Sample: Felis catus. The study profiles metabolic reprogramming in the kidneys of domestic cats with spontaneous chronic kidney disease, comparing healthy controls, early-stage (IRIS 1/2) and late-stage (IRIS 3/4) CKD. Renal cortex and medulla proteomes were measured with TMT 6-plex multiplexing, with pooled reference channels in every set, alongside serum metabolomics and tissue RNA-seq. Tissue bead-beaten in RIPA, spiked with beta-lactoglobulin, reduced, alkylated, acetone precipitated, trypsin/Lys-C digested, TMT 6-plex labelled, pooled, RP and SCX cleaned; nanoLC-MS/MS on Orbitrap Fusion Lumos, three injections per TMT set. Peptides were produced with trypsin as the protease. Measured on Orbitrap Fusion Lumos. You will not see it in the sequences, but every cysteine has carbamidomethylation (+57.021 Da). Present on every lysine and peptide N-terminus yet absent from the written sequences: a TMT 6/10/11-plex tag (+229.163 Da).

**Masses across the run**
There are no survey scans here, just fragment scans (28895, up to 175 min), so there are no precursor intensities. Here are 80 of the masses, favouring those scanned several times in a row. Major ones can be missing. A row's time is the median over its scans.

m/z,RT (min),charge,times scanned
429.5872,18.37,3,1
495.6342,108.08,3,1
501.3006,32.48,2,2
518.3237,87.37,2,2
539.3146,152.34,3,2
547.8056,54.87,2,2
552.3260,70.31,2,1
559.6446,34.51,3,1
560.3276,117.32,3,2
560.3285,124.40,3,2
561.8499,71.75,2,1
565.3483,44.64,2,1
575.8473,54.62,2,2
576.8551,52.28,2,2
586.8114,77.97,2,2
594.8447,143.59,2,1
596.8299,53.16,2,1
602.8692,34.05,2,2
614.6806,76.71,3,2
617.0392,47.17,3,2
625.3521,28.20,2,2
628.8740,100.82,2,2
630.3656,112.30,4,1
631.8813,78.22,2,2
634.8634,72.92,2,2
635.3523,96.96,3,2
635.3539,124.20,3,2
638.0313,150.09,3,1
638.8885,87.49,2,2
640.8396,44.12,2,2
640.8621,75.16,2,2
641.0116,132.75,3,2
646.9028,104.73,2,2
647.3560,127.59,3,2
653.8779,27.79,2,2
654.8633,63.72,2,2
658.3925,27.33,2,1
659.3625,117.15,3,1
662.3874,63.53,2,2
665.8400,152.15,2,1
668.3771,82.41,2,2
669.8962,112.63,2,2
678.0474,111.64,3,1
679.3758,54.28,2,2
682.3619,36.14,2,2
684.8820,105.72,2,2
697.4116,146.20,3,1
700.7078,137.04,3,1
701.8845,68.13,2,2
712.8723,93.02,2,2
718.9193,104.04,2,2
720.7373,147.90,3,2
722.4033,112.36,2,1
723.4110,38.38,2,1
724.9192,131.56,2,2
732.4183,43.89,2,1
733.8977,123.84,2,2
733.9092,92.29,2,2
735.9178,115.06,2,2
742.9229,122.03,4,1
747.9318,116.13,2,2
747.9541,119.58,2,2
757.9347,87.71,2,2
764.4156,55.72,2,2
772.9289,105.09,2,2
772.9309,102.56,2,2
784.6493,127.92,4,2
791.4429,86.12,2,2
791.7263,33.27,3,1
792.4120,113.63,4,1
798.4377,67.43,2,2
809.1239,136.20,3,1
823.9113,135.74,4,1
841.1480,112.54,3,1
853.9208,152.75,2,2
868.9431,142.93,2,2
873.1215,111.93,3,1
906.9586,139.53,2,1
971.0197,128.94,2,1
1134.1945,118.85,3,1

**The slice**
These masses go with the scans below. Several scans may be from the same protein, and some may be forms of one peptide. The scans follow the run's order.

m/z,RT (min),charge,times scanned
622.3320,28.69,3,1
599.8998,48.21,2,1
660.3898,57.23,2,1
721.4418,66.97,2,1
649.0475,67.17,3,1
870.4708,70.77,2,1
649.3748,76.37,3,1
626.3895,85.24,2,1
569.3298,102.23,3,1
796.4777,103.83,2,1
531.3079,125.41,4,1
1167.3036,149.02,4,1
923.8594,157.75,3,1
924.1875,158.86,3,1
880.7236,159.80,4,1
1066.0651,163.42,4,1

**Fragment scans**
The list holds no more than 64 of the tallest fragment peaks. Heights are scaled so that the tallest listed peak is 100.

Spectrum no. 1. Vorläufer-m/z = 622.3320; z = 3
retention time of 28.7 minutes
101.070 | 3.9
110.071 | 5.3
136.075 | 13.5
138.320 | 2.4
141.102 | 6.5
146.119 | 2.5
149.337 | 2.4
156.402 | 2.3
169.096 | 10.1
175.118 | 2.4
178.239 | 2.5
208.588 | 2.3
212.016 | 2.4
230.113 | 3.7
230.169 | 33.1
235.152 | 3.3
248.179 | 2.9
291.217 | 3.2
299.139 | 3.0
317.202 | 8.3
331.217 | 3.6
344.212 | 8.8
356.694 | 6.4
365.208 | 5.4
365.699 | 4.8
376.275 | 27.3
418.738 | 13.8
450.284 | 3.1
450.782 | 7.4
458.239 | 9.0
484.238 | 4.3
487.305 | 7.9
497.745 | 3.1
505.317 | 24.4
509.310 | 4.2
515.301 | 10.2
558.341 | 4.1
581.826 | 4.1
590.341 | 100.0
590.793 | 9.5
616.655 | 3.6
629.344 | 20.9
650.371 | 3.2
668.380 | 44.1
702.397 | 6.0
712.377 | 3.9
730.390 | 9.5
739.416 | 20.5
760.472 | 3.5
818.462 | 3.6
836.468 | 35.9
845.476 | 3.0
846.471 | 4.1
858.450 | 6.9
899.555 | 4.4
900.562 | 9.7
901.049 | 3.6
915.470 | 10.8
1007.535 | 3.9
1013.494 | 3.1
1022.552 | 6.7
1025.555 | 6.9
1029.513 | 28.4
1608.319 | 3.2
Call: SPTNTQGNPAYEK
Estimated probability: 0.99
From: Acyl-coenzyme A oxidase (ACOX2, A0ABI7YSE2)
Explained peaks:
376.28 → y1
505.32 → y2
668.38 → y3
739.42 → y4
836.47 → y5
418.74 → y5^2
1007.54 → y7
317.20 → b1
515.30 → b3
629.34 → b4
730.39 → b5
858.45 → b6
915.47 → b7
1029.51 → b8
650.37 → y3-H2O
818.46 → y5-H2O
712.38 → b5-H2O
487.31 → a3
702.40 → a5
616.66 → parent-NH3^3
141.10 → int PA-CO
169.10 → int PA
230.11 → int TQ
101.07 → Q immonium
136.08 → Y immonium
230.17 → whole tag

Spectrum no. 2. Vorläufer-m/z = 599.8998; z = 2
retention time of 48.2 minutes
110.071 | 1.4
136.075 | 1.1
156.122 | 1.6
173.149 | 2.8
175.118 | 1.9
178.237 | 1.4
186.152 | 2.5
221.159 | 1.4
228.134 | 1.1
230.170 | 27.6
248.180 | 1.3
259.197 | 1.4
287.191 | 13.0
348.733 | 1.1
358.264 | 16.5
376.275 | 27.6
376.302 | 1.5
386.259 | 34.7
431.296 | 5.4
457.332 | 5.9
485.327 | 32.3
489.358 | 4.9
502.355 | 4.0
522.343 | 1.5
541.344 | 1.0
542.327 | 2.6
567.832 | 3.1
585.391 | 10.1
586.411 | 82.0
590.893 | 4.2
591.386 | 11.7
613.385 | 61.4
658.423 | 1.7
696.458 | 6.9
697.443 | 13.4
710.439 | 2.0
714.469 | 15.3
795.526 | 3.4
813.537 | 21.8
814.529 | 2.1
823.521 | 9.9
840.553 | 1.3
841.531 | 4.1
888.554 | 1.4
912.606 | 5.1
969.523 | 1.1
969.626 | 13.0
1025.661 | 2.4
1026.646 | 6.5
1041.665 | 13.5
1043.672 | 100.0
Call: GVVQPLK
Estimated probability: 0.99
From: Fatty acid synthase (FASN, A0ABI7YDG3)
Explained peaks:
376.28 → y1
489.36 → y2
586.41 → y3
714.47 → y4
813.54 → y5
912.61 → y6
287.19 → b1
386.26 → b2
485.33 → b3
613.39 → b4
710.44 → b5
823.52 → b6
696.46 → y4-H2O
697.44 → y4-NH3
259.20 → a1
358.26 → a2
457.33 → a3
585.39 → a4
795.53 → a6
590.89 → parent-H2O^2
591.39 → parent-NH3^2
228.13 → int VQ
230.17 → whole tag
814.53 → y5 13C

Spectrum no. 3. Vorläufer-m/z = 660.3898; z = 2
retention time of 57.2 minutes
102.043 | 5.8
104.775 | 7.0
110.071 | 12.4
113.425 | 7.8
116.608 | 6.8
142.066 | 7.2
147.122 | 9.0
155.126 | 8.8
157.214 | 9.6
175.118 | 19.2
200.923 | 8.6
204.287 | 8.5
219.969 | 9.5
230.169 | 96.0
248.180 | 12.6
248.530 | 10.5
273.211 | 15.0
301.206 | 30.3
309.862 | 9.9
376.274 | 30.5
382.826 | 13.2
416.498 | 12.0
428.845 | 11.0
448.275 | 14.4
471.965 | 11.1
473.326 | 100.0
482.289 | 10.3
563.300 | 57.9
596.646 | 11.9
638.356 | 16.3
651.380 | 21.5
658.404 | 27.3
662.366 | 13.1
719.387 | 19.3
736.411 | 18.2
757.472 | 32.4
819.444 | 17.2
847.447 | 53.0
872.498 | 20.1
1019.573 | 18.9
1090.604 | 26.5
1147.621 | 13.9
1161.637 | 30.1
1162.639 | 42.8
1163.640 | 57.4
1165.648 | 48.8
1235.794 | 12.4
Call: AFDVGQPK
Estimated probability: 0.99
From: Insulin like growth factor 2 receptor (IGF2R, A0ABI7ZK70)
Explained peaks:
376.27 → y1
473.33 → y2
658.40 → y4
757.47 → y5
872.50 → y6
1019.57 → y7
301.21 → b1
448.28 → b2
563.30 → b3
662.37 → b4
719.39 → b5
847.45 → b6
273.21 → a1
819.44 → a6
651.38 → parent-H2O^2
230.17 → whole tag

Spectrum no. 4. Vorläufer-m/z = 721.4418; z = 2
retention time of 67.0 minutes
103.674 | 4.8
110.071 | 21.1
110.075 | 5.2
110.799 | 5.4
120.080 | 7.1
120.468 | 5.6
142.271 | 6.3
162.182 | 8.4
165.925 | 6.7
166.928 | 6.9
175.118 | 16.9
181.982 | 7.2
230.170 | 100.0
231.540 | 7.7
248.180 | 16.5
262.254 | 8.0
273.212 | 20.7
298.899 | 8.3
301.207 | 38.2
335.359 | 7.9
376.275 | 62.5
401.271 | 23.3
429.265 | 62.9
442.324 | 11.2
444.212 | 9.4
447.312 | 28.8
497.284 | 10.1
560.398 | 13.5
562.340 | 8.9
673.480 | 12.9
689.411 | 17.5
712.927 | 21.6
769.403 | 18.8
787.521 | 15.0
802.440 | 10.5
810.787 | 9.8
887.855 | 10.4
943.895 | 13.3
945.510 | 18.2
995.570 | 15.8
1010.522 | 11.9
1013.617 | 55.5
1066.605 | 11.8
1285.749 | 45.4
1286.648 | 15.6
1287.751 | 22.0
Call: AQPENILAK
Estimated probability: 0.99
From: Fibrillar collagen NC1 domain-containing protein (COL1A2, A0ABI7WFR3)
Explained peaks:
376.28 → y1
447.31 → y2
560.40 → y3
673.48 → y4
787.52 → y5
1013.62 → y7
301.21 → b1
429.27 → b2
769.40 → b5
995.57 → b7
1066.61 → b8
562.34 → y8-H2O^2
273.21 → a1
401.27 → a2
712.93 → parent-NH3^2
230.17 → whole tag

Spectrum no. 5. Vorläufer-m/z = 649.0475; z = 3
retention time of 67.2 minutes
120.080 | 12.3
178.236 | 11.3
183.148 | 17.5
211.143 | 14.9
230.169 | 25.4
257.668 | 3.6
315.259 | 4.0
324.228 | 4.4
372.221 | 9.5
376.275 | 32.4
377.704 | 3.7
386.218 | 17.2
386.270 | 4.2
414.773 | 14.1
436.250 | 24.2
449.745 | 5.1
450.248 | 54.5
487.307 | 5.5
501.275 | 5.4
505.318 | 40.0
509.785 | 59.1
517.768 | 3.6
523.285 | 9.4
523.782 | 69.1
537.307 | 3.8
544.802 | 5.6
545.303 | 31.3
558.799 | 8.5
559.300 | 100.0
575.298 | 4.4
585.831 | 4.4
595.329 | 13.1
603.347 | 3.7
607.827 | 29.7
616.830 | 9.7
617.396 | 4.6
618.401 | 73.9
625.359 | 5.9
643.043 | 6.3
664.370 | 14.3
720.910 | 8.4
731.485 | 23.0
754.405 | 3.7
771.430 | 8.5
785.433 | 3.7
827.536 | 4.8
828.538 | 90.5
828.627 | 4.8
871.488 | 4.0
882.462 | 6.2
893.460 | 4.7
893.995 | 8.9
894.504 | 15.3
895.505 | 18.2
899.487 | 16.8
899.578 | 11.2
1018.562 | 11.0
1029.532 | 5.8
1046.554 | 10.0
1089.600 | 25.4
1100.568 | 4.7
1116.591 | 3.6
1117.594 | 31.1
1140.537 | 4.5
Call: RQQEQFAPILEK
Estimated probability: 0.99
From: Fatty acid synthase (FASN, A0ABI7YDG3)
Explained peaks:
376.28 → y1
505.32 → y2
618.40 → y3
731.49 → y4
828.54 → y5
414.77 → y5^2
899.58 → y6
386.27 → b1
257.67 → b2^2
771.43 → b4
386.22 → b4^2
899.49 → b5
450.25 → b5^2
1046.55 → b6
523.78 → b6^2
1117.59 → b7
559.30 → b7^2
607.83 → b8^2
664.37 → b9^2
720.91 → b10^2
785.43 → b11^2
487.31 → y2-H2O
625.36 → b3-NH3
754.41 → b4-NH3
377.70 → b4-NH3^2
882.46 → b5-NH3
1029.53 → b6-NH3
1100.57 → b7-NH3
871.49 → a5
1018.56 → a6
1089.60 → a7
643.04 → parent-H2O^3
183.15 → int PI-CO
211.14 → int PI
324.23 → int PIL
120.08 → F immonium
230.17 → whole tag

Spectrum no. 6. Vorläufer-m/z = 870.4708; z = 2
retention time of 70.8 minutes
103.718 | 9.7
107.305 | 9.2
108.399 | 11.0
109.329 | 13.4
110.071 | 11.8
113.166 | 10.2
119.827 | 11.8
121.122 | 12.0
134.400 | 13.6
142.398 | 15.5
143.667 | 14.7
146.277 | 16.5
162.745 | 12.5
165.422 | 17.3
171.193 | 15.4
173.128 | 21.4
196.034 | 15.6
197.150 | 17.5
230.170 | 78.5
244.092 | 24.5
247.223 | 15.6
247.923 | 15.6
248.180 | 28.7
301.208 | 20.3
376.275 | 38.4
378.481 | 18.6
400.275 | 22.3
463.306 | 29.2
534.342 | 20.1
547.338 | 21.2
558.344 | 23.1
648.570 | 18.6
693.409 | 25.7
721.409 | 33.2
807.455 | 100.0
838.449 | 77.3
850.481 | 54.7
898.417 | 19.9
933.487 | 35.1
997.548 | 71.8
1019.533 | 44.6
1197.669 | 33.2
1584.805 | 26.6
Call: AVTGYPDPYGGGK
Estimated probability: 0.99
From: Epiplakin 1 (EPPK1, A0ABI7VST6)
Explained peaks:
376.28 → y1
547.34 → y4
807.46 → y6
1019.53 → y8
301.21 → b1
400.28 → b2
558.34 → b4
721.41 → b5
933.49 → b7
693.41 → a5
230.17 → whole tag

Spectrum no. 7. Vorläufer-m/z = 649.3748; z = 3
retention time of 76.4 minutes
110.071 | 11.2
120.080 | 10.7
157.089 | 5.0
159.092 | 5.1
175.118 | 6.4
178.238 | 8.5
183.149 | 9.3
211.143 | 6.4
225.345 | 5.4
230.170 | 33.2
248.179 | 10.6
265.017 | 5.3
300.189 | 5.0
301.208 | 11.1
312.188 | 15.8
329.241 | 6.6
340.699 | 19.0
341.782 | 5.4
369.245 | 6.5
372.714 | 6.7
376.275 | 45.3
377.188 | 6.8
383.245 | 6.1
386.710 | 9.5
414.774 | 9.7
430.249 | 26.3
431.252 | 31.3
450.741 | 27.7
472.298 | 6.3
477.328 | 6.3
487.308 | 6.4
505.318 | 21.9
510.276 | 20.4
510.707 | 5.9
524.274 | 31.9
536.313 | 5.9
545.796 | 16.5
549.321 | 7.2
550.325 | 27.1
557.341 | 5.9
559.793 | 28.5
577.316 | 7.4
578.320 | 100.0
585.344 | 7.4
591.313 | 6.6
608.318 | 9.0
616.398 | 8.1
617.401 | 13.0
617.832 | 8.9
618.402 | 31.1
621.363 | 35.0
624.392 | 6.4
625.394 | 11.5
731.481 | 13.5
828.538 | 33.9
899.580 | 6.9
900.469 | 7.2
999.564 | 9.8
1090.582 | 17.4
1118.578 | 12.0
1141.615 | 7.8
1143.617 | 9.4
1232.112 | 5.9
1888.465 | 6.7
Compared with scan 5, this peptide measures about 0.98 Da heavier. Shared peaks include that scan's y1, y2, y3, y4, y5, y5^2 and y6. Shifted by that mass, divided by the ion's charge: that scan's b4^2 to 386.71, b5 to 900.47, b5^2 to 450.74, b6^2 to 524.27, b7 to 1118.58.
Call: RQ(deam)QEQFAPILEK
Estimated probability: 0.55
Runners-up: RQQ(deam)EQFAPILEK (0.30)
These differ only in where the modification sits.
From: Fatty acid synthase (FASN, A0ABI7YDG3)
Explained peaks for the first candidate:
376.28 → y1
505.32 → y2
618.40 → y3
731.48 → y4
828.54 → y5
414.77 → y5^2
899.58 → y6
386.71 → b4^2
900.47 → b5
450.74 → b5^2
524.27 → b6^2
1118.58 → b7
559.79 → b7^2
608.32 → b8^2
487.31 → y2-H2O
1090.58 → a7
120.08 → F immonium
230.17 → whole tag

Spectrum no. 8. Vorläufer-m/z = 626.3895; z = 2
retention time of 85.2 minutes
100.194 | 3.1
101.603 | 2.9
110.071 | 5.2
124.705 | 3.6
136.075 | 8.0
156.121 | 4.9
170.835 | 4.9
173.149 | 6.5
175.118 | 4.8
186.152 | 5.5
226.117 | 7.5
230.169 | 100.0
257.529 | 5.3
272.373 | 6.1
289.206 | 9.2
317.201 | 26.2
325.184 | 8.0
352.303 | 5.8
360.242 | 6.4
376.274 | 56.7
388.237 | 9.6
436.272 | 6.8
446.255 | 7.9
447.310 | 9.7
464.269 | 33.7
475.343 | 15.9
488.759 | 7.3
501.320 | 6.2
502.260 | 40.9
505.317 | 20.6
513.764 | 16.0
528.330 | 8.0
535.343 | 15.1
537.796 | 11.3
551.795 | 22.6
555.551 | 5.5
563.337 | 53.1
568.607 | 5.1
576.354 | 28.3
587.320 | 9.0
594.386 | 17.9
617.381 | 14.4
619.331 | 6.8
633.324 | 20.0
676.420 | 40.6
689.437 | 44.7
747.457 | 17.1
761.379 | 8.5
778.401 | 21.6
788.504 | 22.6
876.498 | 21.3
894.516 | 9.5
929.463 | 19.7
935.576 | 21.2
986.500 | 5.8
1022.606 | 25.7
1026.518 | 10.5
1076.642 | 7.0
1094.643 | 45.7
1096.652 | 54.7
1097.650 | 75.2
Call: SFVLAEK
Estimated probability: 0.99
From: Fatty acid synthase (FASN, A0ABI7YDG3)
Explained peaks:
376.27 → y1
505.32 → y2
576.35 → y3
689.44 → y4
788.50 → y5
935.58 → y6
317.20 → b1
464.27 → b2
563.34 → b3
676.42 → b4
747.46 → b5
876.50 → b6
446.26 → b2-H2O
289.21 → a1
436.27 → a2
535.34 → a3
617.38 → parent-H2O^2
230.17 → whole tag

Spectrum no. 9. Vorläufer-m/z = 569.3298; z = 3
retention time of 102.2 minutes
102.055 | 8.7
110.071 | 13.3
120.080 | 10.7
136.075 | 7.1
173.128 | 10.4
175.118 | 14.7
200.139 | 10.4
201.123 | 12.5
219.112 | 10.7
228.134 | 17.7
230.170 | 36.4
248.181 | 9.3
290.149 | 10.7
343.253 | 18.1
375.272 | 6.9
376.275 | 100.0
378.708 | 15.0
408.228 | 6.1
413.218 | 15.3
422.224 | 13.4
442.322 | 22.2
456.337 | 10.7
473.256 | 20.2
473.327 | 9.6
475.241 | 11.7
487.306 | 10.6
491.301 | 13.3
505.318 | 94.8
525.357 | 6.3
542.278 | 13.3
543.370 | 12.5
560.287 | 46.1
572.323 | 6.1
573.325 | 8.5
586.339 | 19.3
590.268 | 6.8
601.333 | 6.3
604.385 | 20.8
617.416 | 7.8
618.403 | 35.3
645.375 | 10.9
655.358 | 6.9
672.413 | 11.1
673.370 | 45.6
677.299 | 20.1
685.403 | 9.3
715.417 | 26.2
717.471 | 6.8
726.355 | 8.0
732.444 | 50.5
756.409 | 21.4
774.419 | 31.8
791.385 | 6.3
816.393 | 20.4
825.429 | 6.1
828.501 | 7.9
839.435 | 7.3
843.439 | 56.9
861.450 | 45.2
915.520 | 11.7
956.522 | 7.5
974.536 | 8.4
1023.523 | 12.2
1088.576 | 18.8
Call: NESLTSLNLEK
Estimated probability: 0.99
From: Protein FAM162A (FAM162A, A0ABI7YZA8)
Explained peaks:
376.28 → y1
505.32 → y2
618.40 → y3
732.44 → y4
473.26 → b2
560.29 → b3
673.37 → b4
774.42 → b5
861.45 → b6
974.54 → b7
1088.58 → b8
487.31 → y2-H2O
715.42 → y4-NH3
828.50 → y5-NH3
542.28 → b3-H2O
655.36 → b4-H2O
756.41 → b5-H2O
843.44 → b6-H2O
956.52 → b7-H2O
645.38 → a4
173.13 → int SL-CO
200.14 → int LN-CO
201.12 → int SL
228.13 → int LN
102.06 → E immonium
230.17 → whole tag

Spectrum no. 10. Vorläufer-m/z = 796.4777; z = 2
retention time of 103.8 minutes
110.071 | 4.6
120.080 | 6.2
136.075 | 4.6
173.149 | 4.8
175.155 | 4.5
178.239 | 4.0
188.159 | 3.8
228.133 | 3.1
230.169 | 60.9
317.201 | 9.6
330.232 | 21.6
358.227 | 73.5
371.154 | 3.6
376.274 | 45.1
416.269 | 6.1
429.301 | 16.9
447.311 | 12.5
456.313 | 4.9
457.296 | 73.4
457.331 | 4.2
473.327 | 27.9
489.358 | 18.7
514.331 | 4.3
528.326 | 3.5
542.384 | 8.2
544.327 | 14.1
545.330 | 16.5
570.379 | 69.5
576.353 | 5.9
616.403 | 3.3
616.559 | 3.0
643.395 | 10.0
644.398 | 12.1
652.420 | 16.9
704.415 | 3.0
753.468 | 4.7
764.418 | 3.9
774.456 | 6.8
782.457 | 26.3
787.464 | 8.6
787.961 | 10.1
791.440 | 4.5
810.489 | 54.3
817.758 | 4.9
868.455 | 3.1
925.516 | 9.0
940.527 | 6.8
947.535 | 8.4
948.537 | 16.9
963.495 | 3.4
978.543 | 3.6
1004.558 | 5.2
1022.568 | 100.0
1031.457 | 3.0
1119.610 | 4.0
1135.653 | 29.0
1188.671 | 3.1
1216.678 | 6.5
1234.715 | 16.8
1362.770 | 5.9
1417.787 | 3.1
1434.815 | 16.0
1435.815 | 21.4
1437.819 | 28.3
Call: QVLPDGTYLK
Estimated probability: 0.99
From: Acyl-coenzyme A oxidase (ACOX2, A0ABI7YSE2)
Explained peaks:
376.27 → y1
489.36 → y2
652.42 → y3
753.47 → y4
810.49 → y5
925.52 → y6
1022.57 → y7
1135.65 → y8
1234.72 → y9
358.23 → b1
457.30 → b2
570.38 → b3
782.46 → b5
940.53 → b7
1216.68 → b9
1004.56 → y7-H2O
330.23 → a1
429.30 → a2
542.38 → a3
1188.67 → a9
787.46 → parent-H2O^2
787.96 → parent-NH3^2
371.15 → int PDGT
136.08 → Y immonium
230.17 → whole tag

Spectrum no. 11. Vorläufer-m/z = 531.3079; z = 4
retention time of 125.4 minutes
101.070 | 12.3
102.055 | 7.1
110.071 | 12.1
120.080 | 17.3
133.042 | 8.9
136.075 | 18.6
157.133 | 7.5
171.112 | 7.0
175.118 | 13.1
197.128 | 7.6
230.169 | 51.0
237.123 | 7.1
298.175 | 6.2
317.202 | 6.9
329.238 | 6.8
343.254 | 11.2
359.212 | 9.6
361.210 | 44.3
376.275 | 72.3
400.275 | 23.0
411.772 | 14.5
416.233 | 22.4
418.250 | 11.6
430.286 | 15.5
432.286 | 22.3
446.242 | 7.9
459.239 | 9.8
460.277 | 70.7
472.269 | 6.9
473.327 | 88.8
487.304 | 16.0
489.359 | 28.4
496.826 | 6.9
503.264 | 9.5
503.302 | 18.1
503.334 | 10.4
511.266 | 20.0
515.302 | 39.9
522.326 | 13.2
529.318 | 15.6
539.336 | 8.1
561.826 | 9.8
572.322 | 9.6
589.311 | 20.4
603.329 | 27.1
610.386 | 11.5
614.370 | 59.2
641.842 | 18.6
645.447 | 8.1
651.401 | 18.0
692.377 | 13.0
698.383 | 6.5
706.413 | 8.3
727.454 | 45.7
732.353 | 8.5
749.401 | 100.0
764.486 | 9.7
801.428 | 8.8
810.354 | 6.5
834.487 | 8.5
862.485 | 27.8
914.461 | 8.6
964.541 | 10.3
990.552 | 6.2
Call: ADVVLLCGDLNLHPK
Estimated probability: 0.99
From: sphingomyelin phosphodiesterase (SMPD2, A0ABI7VWU4)
Explained peaks:
376.28 → y1
473.33 → y2
610.39 → y3
561.83 → y8^2
641.84 → y9^2
698.38 → y10^2
416.23 → b2
515.30 → b3
614.37 → b4
727.45 → b5
487.30 → a3
110.07 → H immonium
133.04 → C(cam) immonium
230.17 → whole tag

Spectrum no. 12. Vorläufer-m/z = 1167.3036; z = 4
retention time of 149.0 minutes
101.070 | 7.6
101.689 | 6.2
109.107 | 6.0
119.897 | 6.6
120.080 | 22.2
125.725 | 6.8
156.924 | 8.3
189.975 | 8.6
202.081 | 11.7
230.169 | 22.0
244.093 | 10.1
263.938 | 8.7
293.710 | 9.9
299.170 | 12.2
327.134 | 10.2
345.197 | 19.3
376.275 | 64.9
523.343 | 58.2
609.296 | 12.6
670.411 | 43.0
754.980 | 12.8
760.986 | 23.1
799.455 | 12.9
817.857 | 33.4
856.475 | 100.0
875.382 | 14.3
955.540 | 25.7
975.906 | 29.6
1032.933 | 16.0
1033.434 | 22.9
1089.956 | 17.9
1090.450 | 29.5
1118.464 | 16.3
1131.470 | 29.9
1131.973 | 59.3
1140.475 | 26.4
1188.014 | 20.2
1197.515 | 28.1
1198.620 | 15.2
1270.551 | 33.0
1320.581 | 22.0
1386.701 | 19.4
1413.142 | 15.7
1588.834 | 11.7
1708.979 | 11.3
Call: DYGPRPDADSESDNSDNNTIFVQGLGEGVSTDQVGEFFK as its M+1 isotope
Estimated probability: 0.40
From: TATA-box binding protein associated factor 15 (TAF15, A0ABI7YVL2), if the peptide is right
Explained peaks:
376.28 → y1
523.34 → y2
670.41 → y3
799.46 → y4
856.48 → y5
955.54 → y6
1198.62 → y8
1386.70 → y10
345.20 → b1
817.86 → b13^2
975.91 → b16^2
1032.93 → b17^2
1089.96 → b18^2
1140.48 → b19^2
1270.55 → b21^2
1131.47 → b19-H2O^2
1131.97 → b19-NH3^2
1188.01 → b20-H2O^2
202.08 → int NS
244.09 → int DQ
299.17 → int QGL
101.07 → Q immonium
120.08 → F immonium
230.17 → whole tag
1033.43 → b17^2 13C
1090.45 → b18^2 13C

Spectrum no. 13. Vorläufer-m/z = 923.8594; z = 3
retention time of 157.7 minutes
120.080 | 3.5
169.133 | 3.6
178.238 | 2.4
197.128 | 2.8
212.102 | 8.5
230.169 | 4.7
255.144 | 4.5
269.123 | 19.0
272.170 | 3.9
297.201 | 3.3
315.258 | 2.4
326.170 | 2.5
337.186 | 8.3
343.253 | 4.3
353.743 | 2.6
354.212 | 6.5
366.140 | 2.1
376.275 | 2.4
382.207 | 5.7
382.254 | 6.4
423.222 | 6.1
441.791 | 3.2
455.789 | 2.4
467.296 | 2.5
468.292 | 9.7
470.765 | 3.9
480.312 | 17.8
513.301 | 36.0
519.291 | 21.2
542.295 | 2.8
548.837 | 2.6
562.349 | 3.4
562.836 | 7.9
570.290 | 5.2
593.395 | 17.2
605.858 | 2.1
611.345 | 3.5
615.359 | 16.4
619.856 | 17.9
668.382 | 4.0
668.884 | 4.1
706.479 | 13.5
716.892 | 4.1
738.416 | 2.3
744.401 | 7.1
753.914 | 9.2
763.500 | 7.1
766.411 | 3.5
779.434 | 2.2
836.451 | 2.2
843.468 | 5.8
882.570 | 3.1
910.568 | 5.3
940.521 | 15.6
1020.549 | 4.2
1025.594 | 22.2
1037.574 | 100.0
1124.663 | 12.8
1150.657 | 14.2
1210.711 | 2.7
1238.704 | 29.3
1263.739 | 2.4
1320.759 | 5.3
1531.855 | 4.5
Call: LHLLGFDVNPNGLLPPVEFPVPR
Estimated probability: 0.99
From: Fatty acid synthase (FASN, A0ABI7YDG3)
Explained peaks:
272.17 → y2
468.29 → y4
615.36 → y5
744.40 → y6
843.47 → y7
940.52 → y8
470.77 → y8^2
1037.57 → y9
519.29 → y9^2
1150.66 → y10
1263.74 → y11
1320.76 → y12
1531.86 → y14
343.25 → b1
480.31 → b2
593.40 → b3
297.20 → b3^2
706.48 → b4
353.74 → b4^2
763.50 → b5
382.25 → b5^2
910.57 → b6
455.79 → b6^2
1025.59 → b7
513.30 → b7^2
1124.66 → b8
562.84 → b8^2
1238.70 → b9
619.86 → b9^2
668.38 → b10^2
753.91 → b12^2
255.14 → y2-NH3
354.21 → y3-NH3
1020.55 → y9-NH3
611.35 → b9-NH3^2
716.89 → b11-NH3^2
315.26 → a1
882.57 → a6
1210.71 → a9
169.13 → int PV-CO
197.13 → int PV
212.10 → int NP
269.12 → int PNG
326.17 → int PVE
382.21 → int PNGL
423.22 → int PPVE
570.29 → int PPVEF
120.08 → F immonium
230.17 → whole tag
668.88 → b10^2 13C

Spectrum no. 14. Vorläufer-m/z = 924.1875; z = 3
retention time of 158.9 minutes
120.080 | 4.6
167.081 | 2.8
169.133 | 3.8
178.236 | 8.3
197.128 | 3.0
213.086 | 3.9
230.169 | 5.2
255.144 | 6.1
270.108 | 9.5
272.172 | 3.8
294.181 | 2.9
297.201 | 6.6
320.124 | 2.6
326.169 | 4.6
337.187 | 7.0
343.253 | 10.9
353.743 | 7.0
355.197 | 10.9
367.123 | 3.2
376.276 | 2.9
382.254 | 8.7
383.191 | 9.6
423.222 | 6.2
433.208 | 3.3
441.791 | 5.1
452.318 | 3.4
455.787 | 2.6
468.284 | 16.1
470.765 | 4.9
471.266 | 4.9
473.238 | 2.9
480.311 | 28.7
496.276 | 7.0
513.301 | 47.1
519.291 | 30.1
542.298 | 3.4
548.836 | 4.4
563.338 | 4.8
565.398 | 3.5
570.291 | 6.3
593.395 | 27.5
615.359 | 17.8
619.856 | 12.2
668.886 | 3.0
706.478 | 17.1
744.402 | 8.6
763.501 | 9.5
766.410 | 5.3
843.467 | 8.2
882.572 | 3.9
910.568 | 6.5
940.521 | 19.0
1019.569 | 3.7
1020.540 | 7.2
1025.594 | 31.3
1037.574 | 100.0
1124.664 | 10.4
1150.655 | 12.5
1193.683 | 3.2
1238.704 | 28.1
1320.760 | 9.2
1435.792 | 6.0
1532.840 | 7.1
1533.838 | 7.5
Against scan 13, the neutral mass is about 0.98 Da heavier. Shared peaks include that scan's y6, y7, y8, y8^2, y9, y9^2, y10 and y12. Shifted by that mass: that scan's y14 to 1532.84.
Call: LHLLGFDVNPN(deam)GLLPPVEFPVPR
Estimated probability: 0.90
From: Fatty acid synthase (FASN, A0ABI7YDG3)
Explained peaks:
272.17 → y2
615.36 → y5
744.40 → y6
843.47 → y7
940.52 → y8
470.77 → y8^2
1037.57 → y9
519.29 → y9^2
1150.66 → y10
1320.76 → y12
1435.79 → y13
1532.84 → y14
343.25 → b1
480.31 → b2
593.40 → b3
297.20 → b3^2
706.48 → b4
353.74 → b4^2
763.50 → b5
382.25 → b5^2
910.57 → b6
455.79 → b6^2
1025.59 → b7
513.30 → b7^2
1124.66 → b8
1238.70 → b9
619.86 → b9^2
255.14 → y2-NH3
1019.57 → y9-H2O
1020.54 → y9-NH3
452.32 → a2
565.40 → a3
882.57 → a6
169.13 → int PV-CO
197.13 → int PV
213.09 → int PN(deam)
270.11 → int PN(deam)G
294.18 → int PPV
320.12 → int GFD
326.17 → int PVE
383.19 → int PN(deam)GL
423.22 → int PPVE
433.21 → int LGFD
473.24 → int PVEF
496.28 → int PN(deam)GLL
570.29 → int PPVEF
120.08 → F immonium
230.17 → whole tag
471.27 → y8^2 13C
1533.84 → y14 13C

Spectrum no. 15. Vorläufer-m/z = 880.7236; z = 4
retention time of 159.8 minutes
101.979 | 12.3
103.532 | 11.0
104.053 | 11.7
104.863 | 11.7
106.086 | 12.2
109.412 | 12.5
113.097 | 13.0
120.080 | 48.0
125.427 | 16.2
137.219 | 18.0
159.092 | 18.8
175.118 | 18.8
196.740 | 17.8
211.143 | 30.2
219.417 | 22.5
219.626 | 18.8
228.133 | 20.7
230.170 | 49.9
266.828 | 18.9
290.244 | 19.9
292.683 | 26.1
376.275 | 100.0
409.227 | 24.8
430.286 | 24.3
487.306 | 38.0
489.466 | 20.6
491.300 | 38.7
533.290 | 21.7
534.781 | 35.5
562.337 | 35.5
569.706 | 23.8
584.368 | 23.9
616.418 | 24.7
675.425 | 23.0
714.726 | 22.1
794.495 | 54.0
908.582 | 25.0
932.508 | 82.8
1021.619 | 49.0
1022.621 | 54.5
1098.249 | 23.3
Call: VTGPPILNPIANEVYLNFESSTPCLADK as its M+2 isotope
Estimated probability: 0.90
From: Insulin like growth factor 2 receptor (IGF2R, A0ABI7ZK70)
Explained peaks:
376.28 → y1
491.30 → y2
562.34 → y3
675.43 → y4
932.51 → y6
430.29 → b2
487.31 → b3
584.37 → b4
794.50 → b6
1021.62 → b8
409.23 → y5-H2O^2
211.14 → int PI
228.13 → int LN
120.08 → F immonium
230.17 → whole tag
1022.62 → b8 13C

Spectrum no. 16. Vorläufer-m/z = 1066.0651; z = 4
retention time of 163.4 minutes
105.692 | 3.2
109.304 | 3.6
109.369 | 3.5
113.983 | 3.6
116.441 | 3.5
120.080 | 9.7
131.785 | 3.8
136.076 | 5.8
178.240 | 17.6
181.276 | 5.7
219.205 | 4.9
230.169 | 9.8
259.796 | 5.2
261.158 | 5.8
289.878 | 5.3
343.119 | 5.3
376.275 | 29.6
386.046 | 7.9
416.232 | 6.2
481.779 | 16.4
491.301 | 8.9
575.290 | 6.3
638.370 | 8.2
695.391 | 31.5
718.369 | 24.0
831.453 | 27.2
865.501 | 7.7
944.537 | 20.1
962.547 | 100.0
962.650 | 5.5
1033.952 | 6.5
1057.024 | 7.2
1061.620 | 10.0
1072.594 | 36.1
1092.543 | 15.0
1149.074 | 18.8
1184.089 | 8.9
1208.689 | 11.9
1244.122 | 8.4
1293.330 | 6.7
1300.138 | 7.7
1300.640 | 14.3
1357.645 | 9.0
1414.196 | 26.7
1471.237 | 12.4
Call: TSWNILQPGEDEVREEALSTGGLDLIFVPGLGFDK
Estimated probability: 0.99
From: 5-formyltetrahydrofolate cyclo-ligase (SNRNP70, A0ABI7ZH22)
Explained peaks:
376.28 → y1
491.30 → y2
638.37 → y3
695.39 → y4
865.50 → y6
962.55 → y7
481.78 → y7^2
1061.62 → y8
1208.69 → y9
718.37 → b4
831.45 → b5
944.54 → b6
1072.59 → b7
1057.02 → b16^2
1092.54 → b17^2
1149.07 → b18^2
1300.14 → b22^2
1414.20 → b24^2
1184.09 → b19-NH3^2
261.16 → int IF
120.08 → F immonium
230.17 → whole tag
1300.64 → b22^2 13C

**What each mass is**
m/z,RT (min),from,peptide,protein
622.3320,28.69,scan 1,SPTNTQGNPAYEK,ACOX2
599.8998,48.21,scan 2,GVVQPLK,FASN
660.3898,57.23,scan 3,AFDVGQPK,IGF2R
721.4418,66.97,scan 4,AQPENILAK,COL1A2
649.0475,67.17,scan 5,RQQEQFAPILEK,FASN
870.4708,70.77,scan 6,AVTGYPDPYGGGK,EPPK1
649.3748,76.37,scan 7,RQ(deam)QEQFAPILEK (site uncertain),FASN
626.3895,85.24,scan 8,SFVLAEK,FASN
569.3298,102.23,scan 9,NESLTSLNLEK,FAM162A
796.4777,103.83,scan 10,QVLPDGTYLK,ACOX2
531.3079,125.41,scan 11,ADVVLLCGDLNLHPK,SMPD2
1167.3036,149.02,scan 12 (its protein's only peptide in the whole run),DYGPRPDADSESDNSDNNTIFVQGLGEGVSTDQVGEFFK as its M+1 isotope (only a guess),"TAF15, if the peptide is right (rests on one peptide)"
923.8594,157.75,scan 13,LHLLGFDVNPNGLLPPVEFPVPR,FASN
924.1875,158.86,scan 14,LHLLGFDVNPN(deam)GLLPPVEFPVPR,FASN
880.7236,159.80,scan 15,VTGPPILNPIANEVYLNFESSTPCLADK as its M+2 isotope,IGF2R
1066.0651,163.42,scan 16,TSWNILQPGEDEVREEALSTGGLDLIFVPGLGFDK,SNRNP70

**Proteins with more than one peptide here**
- Scans 1 and 10: 2 peptides of Acyl-coenzyme A oxidase (ACOX2, A0ABI7YSE2). These scans cover residues 273-282 and 656-668 of its 681 residues.
- Scans 2, 5, 7, 8, 13 and 14: 4 peptides of Fatty acid synthase (FASN, A0ABI7YDG3). These scans cover residues 956-978, 1260-1271, 1976-1982 and 2263-2269 of its 2668 residues.
- Scans 3 and 15: 2 peptides of Insulin like growth factor 2 receptor (IGF2R, A0ABI7ZK70). These scans cover residues 243-250 and 1731-1758 of its 2587 residues.